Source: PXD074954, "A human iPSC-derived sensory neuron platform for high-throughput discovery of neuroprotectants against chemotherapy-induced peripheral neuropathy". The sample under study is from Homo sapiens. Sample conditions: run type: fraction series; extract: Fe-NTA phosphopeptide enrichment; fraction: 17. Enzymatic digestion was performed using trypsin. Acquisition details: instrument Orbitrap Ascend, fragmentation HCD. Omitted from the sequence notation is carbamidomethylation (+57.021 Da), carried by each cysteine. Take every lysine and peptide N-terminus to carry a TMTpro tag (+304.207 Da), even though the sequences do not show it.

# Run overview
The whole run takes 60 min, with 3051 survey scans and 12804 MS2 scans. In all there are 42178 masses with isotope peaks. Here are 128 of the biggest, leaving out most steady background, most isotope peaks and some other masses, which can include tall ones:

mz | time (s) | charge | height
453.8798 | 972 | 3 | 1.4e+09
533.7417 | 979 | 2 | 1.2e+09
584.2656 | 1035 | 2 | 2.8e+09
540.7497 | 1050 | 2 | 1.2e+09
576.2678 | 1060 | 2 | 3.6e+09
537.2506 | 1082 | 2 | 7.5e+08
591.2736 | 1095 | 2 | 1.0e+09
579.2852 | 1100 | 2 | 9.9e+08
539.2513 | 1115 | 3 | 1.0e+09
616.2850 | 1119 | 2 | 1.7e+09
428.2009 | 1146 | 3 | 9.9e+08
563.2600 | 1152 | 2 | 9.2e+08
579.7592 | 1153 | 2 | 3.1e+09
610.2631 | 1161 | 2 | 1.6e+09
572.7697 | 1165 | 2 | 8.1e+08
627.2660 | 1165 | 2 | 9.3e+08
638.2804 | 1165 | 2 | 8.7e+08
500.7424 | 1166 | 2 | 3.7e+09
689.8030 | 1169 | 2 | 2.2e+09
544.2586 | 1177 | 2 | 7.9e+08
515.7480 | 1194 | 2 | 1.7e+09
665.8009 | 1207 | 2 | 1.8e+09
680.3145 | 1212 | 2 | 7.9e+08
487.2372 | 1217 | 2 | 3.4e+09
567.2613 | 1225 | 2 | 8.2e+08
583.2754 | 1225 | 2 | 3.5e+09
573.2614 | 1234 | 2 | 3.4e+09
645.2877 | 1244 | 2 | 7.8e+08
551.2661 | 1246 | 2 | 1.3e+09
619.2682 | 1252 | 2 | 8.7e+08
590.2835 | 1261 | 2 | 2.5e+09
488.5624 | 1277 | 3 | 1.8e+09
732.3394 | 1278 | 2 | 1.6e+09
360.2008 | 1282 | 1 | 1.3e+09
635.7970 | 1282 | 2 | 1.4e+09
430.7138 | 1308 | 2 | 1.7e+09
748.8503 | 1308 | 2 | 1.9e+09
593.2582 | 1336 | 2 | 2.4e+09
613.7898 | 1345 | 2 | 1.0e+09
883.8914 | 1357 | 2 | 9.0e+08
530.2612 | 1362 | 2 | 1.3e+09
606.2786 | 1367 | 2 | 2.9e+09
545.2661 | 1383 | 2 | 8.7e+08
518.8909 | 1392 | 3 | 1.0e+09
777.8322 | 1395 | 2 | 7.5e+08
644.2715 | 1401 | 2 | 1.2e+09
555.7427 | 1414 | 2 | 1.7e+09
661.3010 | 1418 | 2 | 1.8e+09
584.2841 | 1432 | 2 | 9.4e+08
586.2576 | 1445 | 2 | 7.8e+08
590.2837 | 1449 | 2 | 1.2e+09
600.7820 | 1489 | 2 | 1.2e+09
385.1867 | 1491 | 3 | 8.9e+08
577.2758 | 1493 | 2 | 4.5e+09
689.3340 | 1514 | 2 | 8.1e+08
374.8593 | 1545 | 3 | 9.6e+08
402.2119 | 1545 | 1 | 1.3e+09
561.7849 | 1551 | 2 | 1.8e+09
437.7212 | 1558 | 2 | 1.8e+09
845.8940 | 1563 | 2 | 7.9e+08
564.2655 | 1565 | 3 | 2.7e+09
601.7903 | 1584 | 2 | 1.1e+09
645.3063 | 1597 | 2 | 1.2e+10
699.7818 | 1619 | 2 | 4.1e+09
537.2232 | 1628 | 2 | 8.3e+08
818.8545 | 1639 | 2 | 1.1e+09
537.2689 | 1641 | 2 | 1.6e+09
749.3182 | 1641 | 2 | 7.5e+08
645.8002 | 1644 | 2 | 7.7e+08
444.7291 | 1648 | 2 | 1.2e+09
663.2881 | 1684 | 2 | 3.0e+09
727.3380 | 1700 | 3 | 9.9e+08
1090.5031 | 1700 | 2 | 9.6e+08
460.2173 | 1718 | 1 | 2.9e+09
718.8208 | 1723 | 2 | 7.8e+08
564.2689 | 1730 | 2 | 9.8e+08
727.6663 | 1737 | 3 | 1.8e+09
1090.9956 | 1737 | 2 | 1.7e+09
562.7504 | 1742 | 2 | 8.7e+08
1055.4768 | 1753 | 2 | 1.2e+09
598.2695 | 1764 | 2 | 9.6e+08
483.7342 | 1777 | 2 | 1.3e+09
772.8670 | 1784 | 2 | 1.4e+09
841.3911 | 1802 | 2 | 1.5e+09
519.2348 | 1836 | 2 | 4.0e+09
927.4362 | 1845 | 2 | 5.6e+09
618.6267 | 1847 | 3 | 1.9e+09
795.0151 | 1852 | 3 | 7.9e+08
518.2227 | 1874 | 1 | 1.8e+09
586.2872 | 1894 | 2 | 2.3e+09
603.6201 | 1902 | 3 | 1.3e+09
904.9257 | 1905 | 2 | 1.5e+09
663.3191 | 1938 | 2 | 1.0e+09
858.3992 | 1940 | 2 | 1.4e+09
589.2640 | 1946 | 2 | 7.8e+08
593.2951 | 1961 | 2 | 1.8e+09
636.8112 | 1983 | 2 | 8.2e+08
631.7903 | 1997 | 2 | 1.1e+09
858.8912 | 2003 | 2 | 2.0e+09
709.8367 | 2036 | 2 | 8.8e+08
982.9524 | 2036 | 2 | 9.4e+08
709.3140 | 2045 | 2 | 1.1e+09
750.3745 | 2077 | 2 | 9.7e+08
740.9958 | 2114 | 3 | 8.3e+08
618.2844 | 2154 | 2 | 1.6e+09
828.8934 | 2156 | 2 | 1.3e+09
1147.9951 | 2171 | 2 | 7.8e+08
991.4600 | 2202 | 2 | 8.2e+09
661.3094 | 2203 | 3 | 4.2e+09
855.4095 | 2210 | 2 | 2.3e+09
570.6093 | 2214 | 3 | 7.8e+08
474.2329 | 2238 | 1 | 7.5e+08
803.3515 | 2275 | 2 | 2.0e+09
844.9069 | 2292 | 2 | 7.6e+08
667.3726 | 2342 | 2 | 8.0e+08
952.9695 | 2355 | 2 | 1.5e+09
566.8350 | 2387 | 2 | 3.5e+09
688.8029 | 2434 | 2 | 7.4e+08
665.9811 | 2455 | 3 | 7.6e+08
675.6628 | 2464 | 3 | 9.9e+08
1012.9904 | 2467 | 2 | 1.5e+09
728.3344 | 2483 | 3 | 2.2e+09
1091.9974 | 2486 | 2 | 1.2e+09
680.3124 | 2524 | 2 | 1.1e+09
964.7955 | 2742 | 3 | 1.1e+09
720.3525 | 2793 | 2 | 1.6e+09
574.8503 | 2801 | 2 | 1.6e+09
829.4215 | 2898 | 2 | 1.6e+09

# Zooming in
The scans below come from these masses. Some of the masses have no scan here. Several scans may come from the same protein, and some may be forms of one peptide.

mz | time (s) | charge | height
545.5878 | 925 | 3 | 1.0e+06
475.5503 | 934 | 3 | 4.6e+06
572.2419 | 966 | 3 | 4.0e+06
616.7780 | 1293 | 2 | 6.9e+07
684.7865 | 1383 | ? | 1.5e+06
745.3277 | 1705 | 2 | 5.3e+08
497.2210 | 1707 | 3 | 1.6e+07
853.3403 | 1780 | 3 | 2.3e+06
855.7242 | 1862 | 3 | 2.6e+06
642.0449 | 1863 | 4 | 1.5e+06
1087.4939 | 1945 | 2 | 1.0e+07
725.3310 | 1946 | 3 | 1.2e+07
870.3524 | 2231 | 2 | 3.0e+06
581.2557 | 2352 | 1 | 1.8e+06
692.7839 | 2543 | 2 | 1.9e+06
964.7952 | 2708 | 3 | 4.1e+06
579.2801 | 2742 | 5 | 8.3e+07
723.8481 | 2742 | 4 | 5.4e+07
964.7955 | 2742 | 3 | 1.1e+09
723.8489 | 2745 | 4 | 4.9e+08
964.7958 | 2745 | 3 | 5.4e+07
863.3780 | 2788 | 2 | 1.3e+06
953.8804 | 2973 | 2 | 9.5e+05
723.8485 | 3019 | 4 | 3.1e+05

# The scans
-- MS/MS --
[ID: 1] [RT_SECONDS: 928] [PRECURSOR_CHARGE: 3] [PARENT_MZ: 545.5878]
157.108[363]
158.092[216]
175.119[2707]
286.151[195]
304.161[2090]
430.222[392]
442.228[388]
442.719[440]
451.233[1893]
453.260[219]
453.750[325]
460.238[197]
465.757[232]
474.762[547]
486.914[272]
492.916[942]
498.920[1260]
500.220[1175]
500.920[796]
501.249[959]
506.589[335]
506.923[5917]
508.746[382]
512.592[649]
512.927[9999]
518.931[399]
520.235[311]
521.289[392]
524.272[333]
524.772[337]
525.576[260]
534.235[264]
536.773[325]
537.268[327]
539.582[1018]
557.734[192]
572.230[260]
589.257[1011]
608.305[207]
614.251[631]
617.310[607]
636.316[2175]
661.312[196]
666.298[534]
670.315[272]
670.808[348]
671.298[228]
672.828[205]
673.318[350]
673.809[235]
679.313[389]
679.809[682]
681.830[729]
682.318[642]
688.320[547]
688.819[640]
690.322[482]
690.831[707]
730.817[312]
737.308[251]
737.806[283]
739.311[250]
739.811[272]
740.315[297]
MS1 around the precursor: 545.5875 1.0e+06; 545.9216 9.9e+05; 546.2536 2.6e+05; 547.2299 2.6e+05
Best hit: SEDRRS[Phospho]SEER
P(correct): 95%
From: Putative RNA-binding protein Luc7-like 2 (LUC7L2, Q9Y383)
Peak assignments: y1 175.119, y2 304.161, y4 520.235, y7(2+) 500.220, y8(2+) 557.734, b2 521.289, b3 636.316, b5(2+) 474.762, b8(2+) 666.298, b9(2+) 730.817, y1-H2O 157.108, y1-NH3 158.092, y2-H2O 286.151, y5-H3PO4 589.257, y7-H3PO4(2+) 451.233, y8-H3PO4(2+) 508.746, b5-H2O(2+) 465.757, b8-H3PO4(2+) 617.310, b9-H3PO4(2+) 681.830, precursor-H3PO4(3+) 512.927, precursor-H2O(3+) 539.582

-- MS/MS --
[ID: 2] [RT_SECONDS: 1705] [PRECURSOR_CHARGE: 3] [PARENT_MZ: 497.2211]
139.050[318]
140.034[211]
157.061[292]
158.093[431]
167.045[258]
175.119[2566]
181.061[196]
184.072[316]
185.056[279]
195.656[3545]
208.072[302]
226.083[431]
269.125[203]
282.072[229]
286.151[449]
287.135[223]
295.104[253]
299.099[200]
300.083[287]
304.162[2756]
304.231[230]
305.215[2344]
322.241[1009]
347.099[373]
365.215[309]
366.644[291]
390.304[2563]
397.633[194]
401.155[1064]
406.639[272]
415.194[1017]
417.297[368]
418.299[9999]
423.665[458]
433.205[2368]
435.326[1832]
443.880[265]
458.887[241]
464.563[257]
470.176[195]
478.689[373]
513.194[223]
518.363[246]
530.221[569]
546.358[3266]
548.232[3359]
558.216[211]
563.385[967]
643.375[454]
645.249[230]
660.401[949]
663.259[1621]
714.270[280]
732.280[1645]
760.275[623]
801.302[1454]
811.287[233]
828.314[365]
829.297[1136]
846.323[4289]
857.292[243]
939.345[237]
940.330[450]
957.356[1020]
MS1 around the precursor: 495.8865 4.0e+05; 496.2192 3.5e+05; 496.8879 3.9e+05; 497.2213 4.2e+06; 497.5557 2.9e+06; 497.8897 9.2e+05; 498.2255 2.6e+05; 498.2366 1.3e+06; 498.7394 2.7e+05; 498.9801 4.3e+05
Best hit: IQNS[Phospho]DDEER
P(correct): 99%
From: RNA polymerase-associated protein LEO1 (LEO1, Q8WVC0)
Peak assignments: y1 175.119, y2 304.162, y3 433.205, y4 548.232, y5 663.259, b1 418.299, b2 546.358, b3 660.401, y1-NH3 158.093, y2-H2O 286.151, y2-NH3 287.135, y3-H2O 415.194, y4-H2O 530.221, y5-H2O 645.249, y6-H3PO4 732.280, y6-H3PO4(2+) 366.644, y7-H3PO4 846.323, y7-H3PO4(2+) 423.665, b3-NH3 643.375, a1 390.304, a2 518.363, precursor-H3PO4(3+) 464.563, cleaved tag 305.215

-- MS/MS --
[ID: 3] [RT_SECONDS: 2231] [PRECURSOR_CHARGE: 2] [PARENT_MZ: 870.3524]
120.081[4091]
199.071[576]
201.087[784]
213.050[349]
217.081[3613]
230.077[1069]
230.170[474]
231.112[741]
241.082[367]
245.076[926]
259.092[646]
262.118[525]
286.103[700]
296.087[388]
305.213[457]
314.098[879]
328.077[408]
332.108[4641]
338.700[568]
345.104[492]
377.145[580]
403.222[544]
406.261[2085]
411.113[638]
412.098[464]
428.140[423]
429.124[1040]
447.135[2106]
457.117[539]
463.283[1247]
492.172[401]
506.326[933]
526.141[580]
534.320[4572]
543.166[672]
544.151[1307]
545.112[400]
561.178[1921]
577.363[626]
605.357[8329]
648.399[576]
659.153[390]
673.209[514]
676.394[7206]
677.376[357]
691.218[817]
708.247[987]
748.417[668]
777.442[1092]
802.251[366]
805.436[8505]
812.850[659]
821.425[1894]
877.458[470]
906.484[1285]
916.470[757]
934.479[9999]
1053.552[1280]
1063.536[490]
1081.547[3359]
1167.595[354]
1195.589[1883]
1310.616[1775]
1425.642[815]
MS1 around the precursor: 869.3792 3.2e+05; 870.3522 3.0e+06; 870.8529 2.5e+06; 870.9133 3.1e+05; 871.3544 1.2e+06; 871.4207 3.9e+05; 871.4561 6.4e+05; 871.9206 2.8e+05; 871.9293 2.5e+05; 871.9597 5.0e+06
Best hit: TGAAAEEFNDDT[Phospho]D
P(correct): 99%
From: E3 ubiquitin-protein ligase RNF139 (RNF139, Q8WU17)
Peak assignments: y4 545.112, y5 659.153, b1 406.261, b2 463.283, b3 534.320, b4 605.357, b5 676.394, b6 805.436, b7 934.479, b8 1081.547, b9 1195.589, b10 1310.616, b11 1425.642, y2-H3PO4 217.081, y3-H3PO4 332.108, y4-H3PO4 447.135, y5-H3PO4 561.178, y6-H3PO4 708.247, b7-H2O 916.470, b8-H2O 1063.536, a3 506.326, a4 577.363, a5 648.399, a6 777.442, a7 906.484, a8 1053.552, a9 1167.595, internal-AE 201.087, internal-ND 230.077, internal-EE-H2O 241.082, internal-EE 259.092, internal-FN 262.118, internal-NDD 345.104, internal-FND 377.145, internal-FNDD 492.172, imm(F) 120.081, cleaved tag 305.213

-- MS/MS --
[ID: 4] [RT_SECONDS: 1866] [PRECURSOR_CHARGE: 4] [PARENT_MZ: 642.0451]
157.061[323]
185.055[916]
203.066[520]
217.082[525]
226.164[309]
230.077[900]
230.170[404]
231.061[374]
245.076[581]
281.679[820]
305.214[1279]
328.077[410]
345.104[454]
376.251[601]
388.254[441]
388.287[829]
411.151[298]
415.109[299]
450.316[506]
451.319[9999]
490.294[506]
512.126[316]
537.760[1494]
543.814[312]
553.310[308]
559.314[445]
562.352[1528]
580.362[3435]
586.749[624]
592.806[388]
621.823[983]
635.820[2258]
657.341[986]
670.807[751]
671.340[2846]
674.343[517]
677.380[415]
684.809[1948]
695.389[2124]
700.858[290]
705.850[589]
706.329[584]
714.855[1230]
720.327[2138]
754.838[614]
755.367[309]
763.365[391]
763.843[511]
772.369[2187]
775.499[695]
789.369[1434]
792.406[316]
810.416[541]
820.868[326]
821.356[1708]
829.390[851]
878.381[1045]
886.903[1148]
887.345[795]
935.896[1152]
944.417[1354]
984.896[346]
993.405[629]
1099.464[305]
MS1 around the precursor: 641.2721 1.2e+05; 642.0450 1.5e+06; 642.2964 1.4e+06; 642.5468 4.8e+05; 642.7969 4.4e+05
Best hit: ANS[Phospho]DDERPVASDNDDEK
P(correct): 99%
From: RNA polymerase-associated protein LEO1 (LEO1, Q8WVC0)
Peak assignments: y1 451.319, y1(2+) 226.164, y2 580.362, y3 695.389, y4 810.416, b1 376.251, b2 490.294, b5 887.345, b7(2+) 586.749, b9(2+) 684.809, b10(2+) 720.327, b11(2+) 763.843, b12(2+) 821.356, b13(2+) 878.381, b14(2+) 935.896, b15(2+) 993.405, y2-H2O 562.352, y2-H2O(2+) 281.679, y3-H2O 677.380, y4-H2O 792.406, b3-H3PO4 559.314, b4-H3PO4 674.343, b5-H3PO4 789.369, b7-H3PO4(2+) 537.760, b9-H3PO4(2+) 635.820, b10-H3PO4(2+) 671.340, b11-H3PO4(2+) 714.855, b11-H2O(2+) 754.838, b12-H3PO4(2+) 772.369, b13-H3PO4(2+) 829.390, b14-H3PO4(2+) 886.903, b15-H3PO4(2+) 944.417, b15-NH3(2+) 984.896, internal-SD-H2O 185.055, internal-SD 203.066, internal-DE-CO 217.082, internal-DN 230.077, internal-DD 231.061, internal-DE 245.076, internal-DND 345.104, cleaved tag 305.214

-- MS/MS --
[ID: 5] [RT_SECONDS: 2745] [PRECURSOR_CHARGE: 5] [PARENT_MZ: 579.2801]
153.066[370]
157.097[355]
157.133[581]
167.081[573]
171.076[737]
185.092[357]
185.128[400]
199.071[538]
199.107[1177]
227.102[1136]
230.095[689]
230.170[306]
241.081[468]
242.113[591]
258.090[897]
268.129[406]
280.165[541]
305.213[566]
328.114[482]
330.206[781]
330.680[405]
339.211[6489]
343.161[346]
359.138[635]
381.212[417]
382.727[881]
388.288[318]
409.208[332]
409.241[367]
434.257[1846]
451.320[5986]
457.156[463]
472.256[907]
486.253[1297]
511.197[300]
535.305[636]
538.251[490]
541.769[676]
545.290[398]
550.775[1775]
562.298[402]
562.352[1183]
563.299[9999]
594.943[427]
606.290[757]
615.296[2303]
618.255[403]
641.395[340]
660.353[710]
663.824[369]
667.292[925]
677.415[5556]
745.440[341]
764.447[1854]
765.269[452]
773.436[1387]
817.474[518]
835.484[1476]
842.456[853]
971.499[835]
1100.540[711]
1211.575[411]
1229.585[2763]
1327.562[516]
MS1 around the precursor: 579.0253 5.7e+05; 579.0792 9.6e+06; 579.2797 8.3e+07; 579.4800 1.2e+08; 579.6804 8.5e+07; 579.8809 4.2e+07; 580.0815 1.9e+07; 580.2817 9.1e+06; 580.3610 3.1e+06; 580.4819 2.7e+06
Best hit: EEPLS[Phospho]EEEPCTSTAIASPEK
P(correct): 99%
From: Nucleolar protein 58 (NOP58, Q9Y2X3)
Peak assignments: y1 451.320, y3 677.415, y3(2+) 339.211, y4 764.447, y4(2+) 382.727, y5 835.484, b1 434.257, b2 563.299, b3 660.353, b4 773.436, b8 1327.562, y2-H2O 562.352, y3-H2O(2+) 330.206, y5-H2O 817.474, y5-H2O(2+) 409.241, b2-H2O 545.290, b5-H3PO4 842.456, b6-H3PO4 971.499, b7-H3PO4 1100.540, b8-H3PO4 1229.585, a2 535.305, a4 745.440, internal-SP-CO 157.097, internal-AI-CO 157.133, internal-SP-H2O 167.081, internal-SP 185.092, internal-AI 185.128, internal-EP-CO 199.107, internal-EP 227.102, internal-PC-CO 230.095, internal-PC 258.090, internal-PCT 359.138, internal-PCTSTA 618.255, internal-PLS[Phospho]EEE 765.269, cleaved tag 305.213

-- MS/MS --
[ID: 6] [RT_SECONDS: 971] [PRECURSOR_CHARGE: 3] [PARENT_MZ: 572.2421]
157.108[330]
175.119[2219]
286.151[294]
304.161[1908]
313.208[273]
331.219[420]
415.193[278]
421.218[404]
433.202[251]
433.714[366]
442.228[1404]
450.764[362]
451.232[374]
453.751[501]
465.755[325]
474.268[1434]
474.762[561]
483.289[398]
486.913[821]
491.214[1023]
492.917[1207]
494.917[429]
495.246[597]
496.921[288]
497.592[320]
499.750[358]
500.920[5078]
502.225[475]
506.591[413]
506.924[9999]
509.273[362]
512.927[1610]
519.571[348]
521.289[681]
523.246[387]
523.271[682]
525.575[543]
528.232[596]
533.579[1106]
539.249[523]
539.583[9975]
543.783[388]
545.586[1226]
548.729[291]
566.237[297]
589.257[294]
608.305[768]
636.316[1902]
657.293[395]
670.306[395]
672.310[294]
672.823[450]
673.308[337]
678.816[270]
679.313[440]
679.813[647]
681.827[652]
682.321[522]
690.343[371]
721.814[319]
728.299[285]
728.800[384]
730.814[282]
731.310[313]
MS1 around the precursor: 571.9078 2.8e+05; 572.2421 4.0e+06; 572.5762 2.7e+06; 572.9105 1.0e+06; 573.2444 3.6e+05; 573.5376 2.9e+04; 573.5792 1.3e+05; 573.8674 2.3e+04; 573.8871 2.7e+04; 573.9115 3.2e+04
Against scan 1, this peptide measures about 79.96 Da heavier. The peaks in common include scan 1's b2, b3, b5(2+), y1 and y2.
Best hit: SEDRRS[Phospho]S[Phospho]EER
P(correct): 98%
From: Putative RNA-binding protein Luc7-like 2 (LUC7L2, Q9Y383)
Peak assignments: y1 175.119, y2 304.161, y3 433.202, b2 521.289, b3 636.316, b5(2+) 474.762, y1-H2O 157.108, y2-H2O 286.151, y3-H2O 415.193, y4-H3PO4 502.225, y7-H3PO4(2+) 491.214, y8-H3PO4(2+) 548.729, b5-H2O(2+) 465.755, b6-H3PO4(2+) 509.273, b8-H3PO4(2+) 657.293, b9-H3PO4(2+) 721.814, precursor-H3PO4(3+) 539.583, precursor-H2O(3+) 566.237

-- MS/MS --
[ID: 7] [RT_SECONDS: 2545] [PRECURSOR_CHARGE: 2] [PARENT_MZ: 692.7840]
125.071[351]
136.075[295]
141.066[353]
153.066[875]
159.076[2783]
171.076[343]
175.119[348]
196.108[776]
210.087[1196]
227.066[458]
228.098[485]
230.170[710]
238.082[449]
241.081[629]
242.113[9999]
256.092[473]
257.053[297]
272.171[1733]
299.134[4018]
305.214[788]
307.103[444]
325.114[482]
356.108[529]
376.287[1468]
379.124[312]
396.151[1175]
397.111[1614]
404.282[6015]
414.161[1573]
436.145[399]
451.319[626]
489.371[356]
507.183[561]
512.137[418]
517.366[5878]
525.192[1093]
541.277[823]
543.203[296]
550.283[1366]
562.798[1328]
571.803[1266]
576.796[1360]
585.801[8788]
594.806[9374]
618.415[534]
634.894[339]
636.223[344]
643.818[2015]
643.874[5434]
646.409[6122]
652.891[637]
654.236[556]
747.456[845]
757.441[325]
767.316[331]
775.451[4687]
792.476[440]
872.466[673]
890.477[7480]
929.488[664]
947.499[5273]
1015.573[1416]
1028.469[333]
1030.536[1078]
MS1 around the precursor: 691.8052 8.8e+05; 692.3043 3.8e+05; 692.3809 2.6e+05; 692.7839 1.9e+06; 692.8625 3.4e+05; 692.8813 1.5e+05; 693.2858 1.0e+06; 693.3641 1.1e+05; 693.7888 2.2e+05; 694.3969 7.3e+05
Best hit: VIEEDGT[Phospho]S[Phospho]A
P(correct): 99%
From: Frizzled-3 (FZD3, Q9NPG1)
Peak assignments: y2 257.053, b1 404.282, b2 517.366, b3 646.409, b4 775.451, b5 890.477, b6 947.499, y2-H3PO4 159.076, y4-H3PO4 397.111, y5-H3PO4 512.137, b4-H2O 757.441, b5-H2O 872.466, b6-H2O 929.488, b7-H3PO4 1030.536, a1 376.287, a2 489.371, a3 618.415, a4 747.456, cleaved tag 305.214

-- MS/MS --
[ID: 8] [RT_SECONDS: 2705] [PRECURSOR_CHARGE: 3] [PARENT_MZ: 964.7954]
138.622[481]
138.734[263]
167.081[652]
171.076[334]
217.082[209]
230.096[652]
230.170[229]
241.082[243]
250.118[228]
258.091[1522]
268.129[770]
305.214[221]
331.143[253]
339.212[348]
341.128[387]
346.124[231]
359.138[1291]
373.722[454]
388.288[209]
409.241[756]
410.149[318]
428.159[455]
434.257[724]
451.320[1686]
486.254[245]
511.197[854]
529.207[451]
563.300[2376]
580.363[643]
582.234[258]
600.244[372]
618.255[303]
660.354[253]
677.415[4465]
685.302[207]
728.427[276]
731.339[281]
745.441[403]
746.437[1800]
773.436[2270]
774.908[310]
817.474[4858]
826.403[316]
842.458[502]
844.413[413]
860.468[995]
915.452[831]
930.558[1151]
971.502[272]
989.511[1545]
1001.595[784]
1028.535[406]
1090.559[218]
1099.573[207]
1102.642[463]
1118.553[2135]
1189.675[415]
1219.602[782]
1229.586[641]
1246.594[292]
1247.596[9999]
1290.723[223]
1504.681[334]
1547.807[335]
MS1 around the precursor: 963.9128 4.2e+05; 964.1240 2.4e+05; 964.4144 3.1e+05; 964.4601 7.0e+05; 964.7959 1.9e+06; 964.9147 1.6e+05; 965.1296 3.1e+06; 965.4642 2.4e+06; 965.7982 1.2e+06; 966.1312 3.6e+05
Same neutral mass as scan 5, in a different charge state. A modification may sit on another residue here, which would move the fragments between the two sites. The peaks in common include that scan's b1, b2, b3, b4, y1, y3 and y3(2+).
Best hit: EEPLSEEEPCTSTAIAS[Phospho]PEK
P(correct): 99%
From: Nucleolar protein 58 (NOP58, Q9Y2X3)
Peak assignments: y1 451.320, y2 580.363, y3 677.415, y3(2+) 339.212, y4 844.413, y5 915.452, y6 1028.535, y7 1099.573, b1 434.257, b2 563.300, b3 660.354, b4 773.436, b5 860.468, b6 989.511, b7 1118.553, b8 1247.596, b10 1504.681, y4-H3PO4 746.437, y4-H2O 826.403, y4-H3PO4(2+) 373.722, y5-H3PO4 817.474, y5-H3PO4(2+) 409.241, y6-H3PO4 930.558, y7-H3PO4 1001.595, y8-H3PO4 1102.642, y9-H3PO4 1189.675, y10-H3PO4 1290.723, y12-H3PO4 1547.807, b5-H2O 842.458, b6-H2O 971.502, b8-H2O 1229.586, a4 745.441, a7 1090.559, a8 1219.602, internal-SE 217.082, internal-PC-CO 230.096, internal-PC 258.091, internal-PCT-H2O 341.128, internal-SEE 346.124, internal-PCT 359.138, internal-PCTSTA 618.255, internal-PLSEEE 685.302, cleaved tag 305.214

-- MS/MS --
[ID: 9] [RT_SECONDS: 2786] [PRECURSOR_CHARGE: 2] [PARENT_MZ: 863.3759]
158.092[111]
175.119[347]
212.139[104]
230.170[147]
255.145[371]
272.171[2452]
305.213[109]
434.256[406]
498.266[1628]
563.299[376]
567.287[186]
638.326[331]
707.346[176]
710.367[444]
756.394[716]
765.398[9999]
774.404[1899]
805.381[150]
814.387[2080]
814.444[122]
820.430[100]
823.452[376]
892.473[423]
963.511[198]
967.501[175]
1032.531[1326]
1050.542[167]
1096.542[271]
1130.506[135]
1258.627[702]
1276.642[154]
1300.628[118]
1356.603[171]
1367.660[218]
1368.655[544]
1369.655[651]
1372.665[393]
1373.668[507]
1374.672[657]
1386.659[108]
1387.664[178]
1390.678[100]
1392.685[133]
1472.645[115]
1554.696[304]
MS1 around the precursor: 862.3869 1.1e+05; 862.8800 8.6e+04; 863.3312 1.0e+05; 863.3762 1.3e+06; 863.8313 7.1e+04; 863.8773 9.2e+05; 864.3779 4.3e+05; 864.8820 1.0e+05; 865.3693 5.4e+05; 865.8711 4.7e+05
Best hit: EEFLS[Phospho]AS[Phospho]PEPR
P(correct): 99%
From: Ankyrin repeat domain-containing protein 6 (ANKRD6, Q9Y2G4)
Peak assignments: y1 175.119, y2 272.171, y4 498.266, b1 434.256, b2 563.299, b3 710.367, b4 823.452, y1-NH3 158.092, y2-NH3 255.145, y5-H3PO4 567.287, y6-H3PO4 638.326, b5-H3PO4 892.473, b6-H3PO4 963.511, b7-H3PO4 1130.506, b9-H3PO4 1356.603, precursor-H3PO4(2+) 814.387, cleaved tag 305.213

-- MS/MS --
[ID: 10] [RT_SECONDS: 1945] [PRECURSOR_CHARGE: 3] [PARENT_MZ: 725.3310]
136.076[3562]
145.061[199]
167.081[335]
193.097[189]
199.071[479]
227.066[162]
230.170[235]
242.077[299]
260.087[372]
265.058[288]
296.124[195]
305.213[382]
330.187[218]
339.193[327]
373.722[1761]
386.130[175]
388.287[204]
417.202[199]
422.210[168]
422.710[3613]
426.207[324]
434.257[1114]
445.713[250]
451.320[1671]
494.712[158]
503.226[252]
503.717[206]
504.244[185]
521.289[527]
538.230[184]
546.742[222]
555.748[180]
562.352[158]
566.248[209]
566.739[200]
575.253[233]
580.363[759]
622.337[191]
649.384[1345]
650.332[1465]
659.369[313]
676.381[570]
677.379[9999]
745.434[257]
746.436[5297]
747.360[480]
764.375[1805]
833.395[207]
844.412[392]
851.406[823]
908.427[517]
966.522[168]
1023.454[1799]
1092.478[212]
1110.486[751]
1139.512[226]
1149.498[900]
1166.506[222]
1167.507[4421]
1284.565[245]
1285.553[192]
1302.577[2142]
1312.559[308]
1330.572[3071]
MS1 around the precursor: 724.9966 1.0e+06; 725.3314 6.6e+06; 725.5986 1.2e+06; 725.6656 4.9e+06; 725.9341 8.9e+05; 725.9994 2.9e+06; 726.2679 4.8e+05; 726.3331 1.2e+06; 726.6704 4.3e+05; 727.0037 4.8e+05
Best hit: ESENSGDSGYPS[Phospho]EK
P(correct): 99%
From: Eukaryotic elongation factor 2 kinase (EEF2K, O00418)
Peak assignments: y1 451.320, y2 580.363, y3 747.360, y4 844.412, y4(2+) 422.710, y5(2+) 504.244, b1 434.257, b2 521.289, b3 650.332, b4 764.375, b5 851.406, b6 908.427, b7 1023.454, b8 1110.486, b9 1167.507, b10 1330.572, y2-H2O 562.352, y3-H3PO4 649.384, y4-H3PO4 746.436, y4-H3PO4(2+) 373.722, y6-H3PO4 966.522, b5-H2O 833.395, b8-H2O 1092.478, b9-H2O 1149.498, b10-H2O 1312.559, a3 622.337, a9 1139.512, a10 1302.577, internal-SG 145.061, internal-SGD-H2O 242.077, internal-SGD 260.087, internal-PS[Phospho] 265.058, imm(Y) 136.076, cleaved tag 305.213

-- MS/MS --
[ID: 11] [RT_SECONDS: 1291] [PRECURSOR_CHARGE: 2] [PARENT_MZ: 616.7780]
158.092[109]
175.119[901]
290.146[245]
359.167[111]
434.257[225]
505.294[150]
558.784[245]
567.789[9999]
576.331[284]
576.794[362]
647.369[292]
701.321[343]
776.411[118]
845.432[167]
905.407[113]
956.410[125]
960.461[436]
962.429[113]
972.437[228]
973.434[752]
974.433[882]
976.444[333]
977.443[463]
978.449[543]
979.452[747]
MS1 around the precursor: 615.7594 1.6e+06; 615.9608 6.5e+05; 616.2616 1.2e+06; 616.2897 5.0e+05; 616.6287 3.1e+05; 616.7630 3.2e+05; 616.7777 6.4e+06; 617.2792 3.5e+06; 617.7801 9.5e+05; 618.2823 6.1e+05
Best hit: EAAAES[Phospho]DR
P(correct): 99%
From: E3 ubiquitin-protein ligase RNF139 (RNF139, Q8WU17)
Peak assignments: y1 175.119, y2 290.146, b1 434.257, b2 505.294, b3 576.331, b4 647.369, b5 776.411, y1-NH3 158.092, y3-H3PO4 359.167, y7-H3PO4 701.321, b6-H3PO4 845.432, b7-H3PO4 960.461, precursor-H3PO4(2+) 567.789

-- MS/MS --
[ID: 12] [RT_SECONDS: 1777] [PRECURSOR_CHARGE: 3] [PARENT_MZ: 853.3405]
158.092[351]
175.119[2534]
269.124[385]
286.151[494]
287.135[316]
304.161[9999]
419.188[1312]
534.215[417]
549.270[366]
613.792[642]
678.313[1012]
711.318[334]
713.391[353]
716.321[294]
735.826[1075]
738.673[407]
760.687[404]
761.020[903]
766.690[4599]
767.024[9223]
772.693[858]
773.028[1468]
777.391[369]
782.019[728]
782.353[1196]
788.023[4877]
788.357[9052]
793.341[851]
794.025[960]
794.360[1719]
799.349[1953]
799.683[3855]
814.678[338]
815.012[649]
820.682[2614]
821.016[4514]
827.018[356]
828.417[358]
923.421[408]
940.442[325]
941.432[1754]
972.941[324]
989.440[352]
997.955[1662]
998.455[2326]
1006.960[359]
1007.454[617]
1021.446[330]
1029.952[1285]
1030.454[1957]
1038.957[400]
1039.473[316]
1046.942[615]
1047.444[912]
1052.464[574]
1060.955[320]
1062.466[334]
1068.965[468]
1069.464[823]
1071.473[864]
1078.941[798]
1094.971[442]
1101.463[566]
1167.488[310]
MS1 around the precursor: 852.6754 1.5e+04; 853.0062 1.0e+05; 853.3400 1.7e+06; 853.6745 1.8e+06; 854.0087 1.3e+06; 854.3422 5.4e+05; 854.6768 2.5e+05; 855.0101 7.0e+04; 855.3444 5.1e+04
Best hit: M[Oxidation]QNT[Phospho]DDEERPQLS[Phospho]DDER
P(correct): 99%
From: RNA polymerase-associated protein LEO1 (LEO1, Q8WVC0)
Peak assignments: y1 175.119, y2 304.161, y3 419.188, y4 534.215, y1-NH3 158.092, y2-H2O 286.151, y2-NH3 287.135, y6-H3PO4 716.321, y8-H3PO4 941.432, y9-H3PO4(2+) 549.270, y10-H3PO4(2+) 613.792, y11-H3PO4(2+) 678.313, y12-H3PO4(2+) 735.826, y13-H3PO4(2+) 793.341, b4-H3PO4 777.391, b6-H3PO4 1007.454, b9-H3PO4(2+) 711.318, b14-H3PO4(2+) 1021.446, b15-H3PO4(2+) 1078.941, precursor-H3PO4(3+) 820.682, precursor-H3PO4(3+)+i 821.016

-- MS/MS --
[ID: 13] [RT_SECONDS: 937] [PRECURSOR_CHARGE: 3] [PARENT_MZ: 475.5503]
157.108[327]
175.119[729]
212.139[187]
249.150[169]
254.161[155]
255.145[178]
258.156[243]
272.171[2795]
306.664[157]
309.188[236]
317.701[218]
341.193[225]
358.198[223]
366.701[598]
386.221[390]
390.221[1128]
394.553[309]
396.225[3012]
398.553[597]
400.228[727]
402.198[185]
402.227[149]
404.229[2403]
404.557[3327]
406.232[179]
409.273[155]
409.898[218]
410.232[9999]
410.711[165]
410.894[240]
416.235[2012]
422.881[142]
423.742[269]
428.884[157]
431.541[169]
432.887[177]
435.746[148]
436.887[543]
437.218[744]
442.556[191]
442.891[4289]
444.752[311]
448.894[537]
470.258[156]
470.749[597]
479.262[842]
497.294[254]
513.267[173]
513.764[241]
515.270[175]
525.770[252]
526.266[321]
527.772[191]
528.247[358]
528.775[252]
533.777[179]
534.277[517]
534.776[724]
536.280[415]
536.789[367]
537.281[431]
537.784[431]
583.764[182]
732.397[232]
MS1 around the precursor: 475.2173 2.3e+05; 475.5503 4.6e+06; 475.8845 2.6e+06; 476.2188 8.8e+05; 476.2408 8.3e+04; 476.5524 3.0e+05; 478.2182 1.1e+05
Best hit: S[Phospho]SRDRS[Phospho]PR
P(correct): 60%
Also possible: SS[Phospho]RDRS[Phospho]PR, probability 35%
Too few site-determining ions to place the modification firmly.
From: Putative RNA-binding protein Luc7-like 2 (LUC7L2, Q9Y383)
Peak assignments for the first candidate: y1 175.119, y2 272.171, y1-H2O 157.108, y2-H2O 254.161, y2-NH3 255.145, y3-H3PO4 341.193, y4-H3PO4 497.294, y4-H3PO4(2+) 249.150, y5-H3PO4(2+) 306.664, b3-H3PO4(2+) 309.188, b4-H3PO4 732.397, b4-H3PO4(2+) 366.701, b5-H3PO4(2+) 444.752, b6-H3PO4(2+) 528.247, precursor-H3PO4(3+) 442.891, internal-SRDR 515.270

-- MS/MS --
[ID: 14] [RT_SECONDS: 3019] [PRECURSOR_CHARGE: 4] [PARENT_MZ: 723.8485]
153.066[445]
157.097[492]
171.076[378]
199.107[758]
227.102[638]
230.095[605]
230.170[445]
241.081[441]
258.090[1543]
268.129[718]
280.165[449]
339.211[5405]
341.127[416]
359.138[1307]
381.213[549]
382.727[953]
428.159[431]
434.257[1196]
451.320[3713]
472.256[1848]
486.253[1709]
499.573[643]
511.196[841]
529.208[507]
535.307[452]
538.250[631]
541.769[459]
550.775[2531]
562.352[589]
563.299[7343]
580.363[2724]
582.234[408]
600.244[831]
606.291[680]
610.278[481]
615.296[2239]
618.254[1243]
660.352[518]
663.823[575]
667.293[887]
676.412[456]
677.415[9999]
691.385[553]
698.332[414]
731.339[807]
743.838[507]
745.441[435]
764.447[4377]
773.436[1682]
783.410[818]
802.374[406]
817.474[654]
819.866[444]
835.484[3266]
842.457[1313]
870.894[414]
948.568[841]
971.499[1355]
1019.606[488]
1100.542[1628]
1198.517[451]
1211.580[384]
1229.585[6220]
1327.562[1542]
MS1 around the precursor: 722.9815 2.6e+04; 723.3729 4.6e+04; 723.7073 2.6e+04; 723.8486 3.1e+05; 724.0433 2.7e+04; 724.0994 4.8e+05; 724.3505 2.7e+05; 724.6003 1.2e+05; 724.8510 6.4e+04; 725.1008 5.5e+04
Same neutral mass as scan 8, in a different charge state, but 5 min later. A modification may sit on another residue here, which would move the fragments between the two sites. The peaks in common include that scan's b1, b2, b3, b4, y1, y2, y3 and y3(2+).
Best hit: EEPLS[Phospho]EEEPCTSTAIASPEK
P(correct): 99%
From: Nucleolar protein 58 (NOP58, Q9Y2X3)
Peak assignments: y1 451.320, y2 580.363, y3 677.415, y3(2+) 339.211, y4 764.447, y4(2+) 382.727, y5 835.484, y6 948.568, y7 1019.606, y12(2+) 783.410, b1 434.257, b2 563.299, b3 660.352, b4 773.436, b7 1198.517, b8 1327.562, y2-H2O 562.352, y5-H2O 817.474, b5-H3PO4 842.457, b6-H3PO4 971.499, b7-H3PO4 1100.542, b8-H3PO4 1229.585, a2 535.307, a4 745.441, internal-EP-CO 199.107, internal-EP 227.102, internal-PC-CO 230.095, internal-PC 258.090, internal-PCT-H2O 341.127, internal-PCT 359.138, internal-PCTSTA 618.254

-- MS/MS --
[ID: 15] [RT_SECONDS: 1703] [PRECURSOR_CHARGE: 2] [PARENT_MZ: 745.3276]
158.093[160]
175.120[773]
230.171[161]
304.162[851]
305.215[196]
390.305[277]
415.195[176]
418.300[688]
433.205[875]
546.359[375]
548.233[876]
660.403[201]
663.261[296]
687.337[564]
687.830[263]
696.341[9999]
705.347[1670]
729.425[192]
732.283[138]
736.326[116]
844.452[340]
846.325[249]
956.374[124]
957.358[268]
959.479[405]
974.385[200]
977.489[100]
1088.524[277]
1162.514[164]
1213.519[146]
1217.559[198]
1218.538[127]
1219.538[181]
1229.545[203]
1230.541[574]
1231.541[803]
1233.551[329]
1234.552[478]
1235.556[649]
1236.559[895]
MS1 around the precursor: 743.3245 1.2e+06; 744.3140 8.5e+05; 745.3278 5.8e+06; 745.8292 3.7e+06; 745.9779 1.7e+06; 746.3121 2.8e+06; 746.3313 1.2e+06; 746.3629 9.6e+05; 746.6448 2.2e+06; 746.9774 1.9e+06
Same neutral mass as scan 2, in a different charge state and at about the same time. Shared peaks include scan 2's b1, b2, b3, y1, y2, y3, y4 and y5.
Best hit: IQNS[Phospho]DDEER
P(correct): 99%
From: RNA polymerase-associated protein LEO1 (LEO1, Q8WVC0)
Peak assignments: y1 175.120, y2 304.162, y3 433.205, y4 548.233, y5 663.261, b1 418.300, b2 546.359, b3 660.403, y1-NH3 158.093, y3-H2O 415.195, y6-H3PO4 732.283, y7-H3PO4 846.325, y8-H3PO4 974.385, b4-H3PO4 729.425, b5-H3PO4 844.452, b6-H3PO4 959.479, b7-H3PO4 1088.524, b8-H3PO4 1217.559, a1 390.305, precursor-H3PO4(2+) 696.341, precursor-H2O(2+) 736.326, cleaved tag 305.215

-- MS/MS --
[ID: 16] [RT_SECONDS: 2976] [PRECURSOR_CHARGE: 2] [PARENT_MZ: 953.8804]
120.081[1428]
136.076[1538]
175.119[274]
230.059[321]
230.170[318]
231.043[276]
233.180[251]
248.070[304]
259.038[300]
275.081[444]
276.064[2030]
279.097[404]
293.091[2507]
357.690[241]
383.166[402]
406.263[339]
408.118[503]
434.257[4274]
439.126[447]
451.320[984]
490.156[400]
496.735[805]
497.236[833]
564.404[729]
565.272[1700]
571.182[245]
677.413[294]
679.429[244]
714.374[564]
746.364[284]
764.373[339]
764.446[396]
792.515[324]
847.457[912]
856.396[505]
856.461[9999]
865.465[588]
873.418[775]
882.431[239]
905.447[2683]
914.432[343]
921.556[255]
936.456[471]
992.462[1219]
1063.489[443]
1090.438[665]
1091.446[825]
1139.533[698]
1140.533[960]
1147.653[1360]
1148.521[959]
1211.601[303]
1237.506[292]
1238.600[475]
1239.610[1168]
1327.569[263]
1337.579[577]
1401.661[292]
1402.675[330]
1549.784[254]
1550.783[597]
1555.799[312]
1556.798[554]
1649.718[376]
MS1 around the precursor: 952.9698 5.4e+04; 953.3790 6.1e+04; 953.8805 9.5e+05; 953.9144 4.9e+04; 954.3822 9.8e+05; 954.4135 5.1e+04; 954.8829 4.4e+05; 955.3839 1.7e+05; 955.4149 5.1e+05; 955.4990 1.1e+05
Best hit: EPS[Phospho]NYDFVYDCN
P(correct): 99%
From: Engulfment and cell motility protein 1 (ELMO1, Q92556)
Peak assignments: y2 293.091, y3 408.118, y4 571.182, b1 434.257, b6 1090.438, b7 1237.506, y2-H2O 275.081, y2-NH3 276.064, b4-H3PO4 714.374, b6-H3PO4 992.462, b7-H3PO4 1139.533, b8-H3PO4 1238.600, b9-H3PO4 1401.661, a1 406.263, internal-YDC 439.126, imm(F) 120.081, imm(Y) 136.076, b6+i 1091.446, b7-H3PO4+i 1140.533, b9-H3PO4+i 1402.675

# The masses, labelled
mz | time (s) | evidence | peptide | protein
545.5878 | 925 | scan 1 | SEDRRS[Phospho]SEER | LUC7L2
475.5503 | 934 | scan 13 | S[Phospho]SRDRS[Phospho]PR (site uncertain) | LUC7L2
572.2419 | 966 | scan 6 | SEDRRS[Phospho]S[Phospho]EER | LUC7L2
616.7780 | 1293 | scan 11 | EAAAES[Phospho]DR | RNF139
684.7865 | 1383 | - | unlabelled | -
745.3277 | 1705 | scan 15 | IQNS[Phospho]DDEER | LEO1
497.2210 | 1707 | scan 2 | IQNS[Phospho]DDEER | LEO1
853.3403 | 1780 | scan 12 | M[Oxidation]QNT[Phospho]DDEERPQLS[Phospho]DDER | LEO1
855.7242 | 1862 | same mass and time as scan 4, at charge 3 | ANS[Phospho]DDERPVASDNDDEK | LEO1
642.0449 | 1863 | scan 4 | ANS[Phospho]DDERPVASDNDDEK | LEO1
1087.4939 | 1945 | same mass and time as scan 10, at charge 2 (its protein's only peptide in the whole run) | ESENSGDSGYPS[Phospho]EK | EEF2K (rests on one peptide)
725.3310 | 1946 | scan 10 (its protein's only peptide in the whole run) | ESENSGDSGYPS[Phospho]EK | EEF2K (rests on one peptide)
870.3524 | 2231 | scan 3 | TGAAAEEFNDDT[Phospho]D | RNF139
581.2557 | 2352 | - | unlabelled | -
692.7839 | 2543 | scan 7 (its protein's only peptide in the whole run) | VIEEDGT[Phospho]S[Phospho]A | FZD3 (rests on one peptide)
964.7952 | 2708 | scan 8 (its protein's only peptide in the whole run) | EEPLSEEEPCTSTAIAS[Phospho]PEK | NOP58 (rests on one peptide)
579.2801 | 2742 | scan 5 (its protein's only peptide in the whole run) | EEPLS[Phospho]EEEPCTSTAIASPEK | NOP58 (rests on one peptide)
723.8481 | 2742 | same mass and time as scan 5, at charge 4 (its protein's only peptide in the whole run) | EEPLS[Phospho]EEEPCTSTAIASPEK | NOP58 (rests on one peptide)
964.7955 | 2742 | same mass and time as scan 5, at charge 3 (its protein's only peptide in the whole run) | EEPLS[Phospho]EEEPCTSTAIASPEK | NOP58 (rests on one peptide)
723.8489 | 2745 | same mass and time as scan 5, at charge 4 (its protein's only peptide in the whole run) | EEPLS[Phospho]EEEPCTSTAIASPEK | NOP58 (rests on one peptide)
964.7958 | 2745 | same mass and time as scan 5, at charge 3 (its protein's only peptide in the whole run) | EEPLS[Phospho]EEEPCTSTAIASPEK | NOP58 (rests on one peptide)
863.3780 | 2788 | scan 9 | EEFLS[Phospho]AS[Phospho]PEPR | ANKRD6
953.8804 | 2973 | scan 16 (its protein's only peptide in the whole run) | EPS[Phospho]NYDFVYDCN | ELMO1 (rests on one peptide)
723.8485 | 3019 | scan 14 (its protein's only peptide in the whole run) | EEPLS[Phospho]EEEPCTSTAIASPEK | NOP58 (rests on one peptide)

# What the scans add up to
- Scans 1, 6 and 13: 2 peptides of Putative RNA-binding protein Luc7-like 2 (LUC7L2, Q9Y383). These scans cover residues 353-360 and 378-387 of its 392 residues.
- Scans 2, 4, 12 and 15: 3 peptides of RNA polymerase-associated protein LEO1 (LEO1, Q8WVC0). These scans cover residues 159-167, 185-201 and 210-226 of its 666 residues.
- Scans 3 and 11: 2 peptides of E3 ubiquitin-protein ligase RNF139 (RNF139, Q8WU17). These scans cover residues 620-627 and 652-664 of its 664 residues.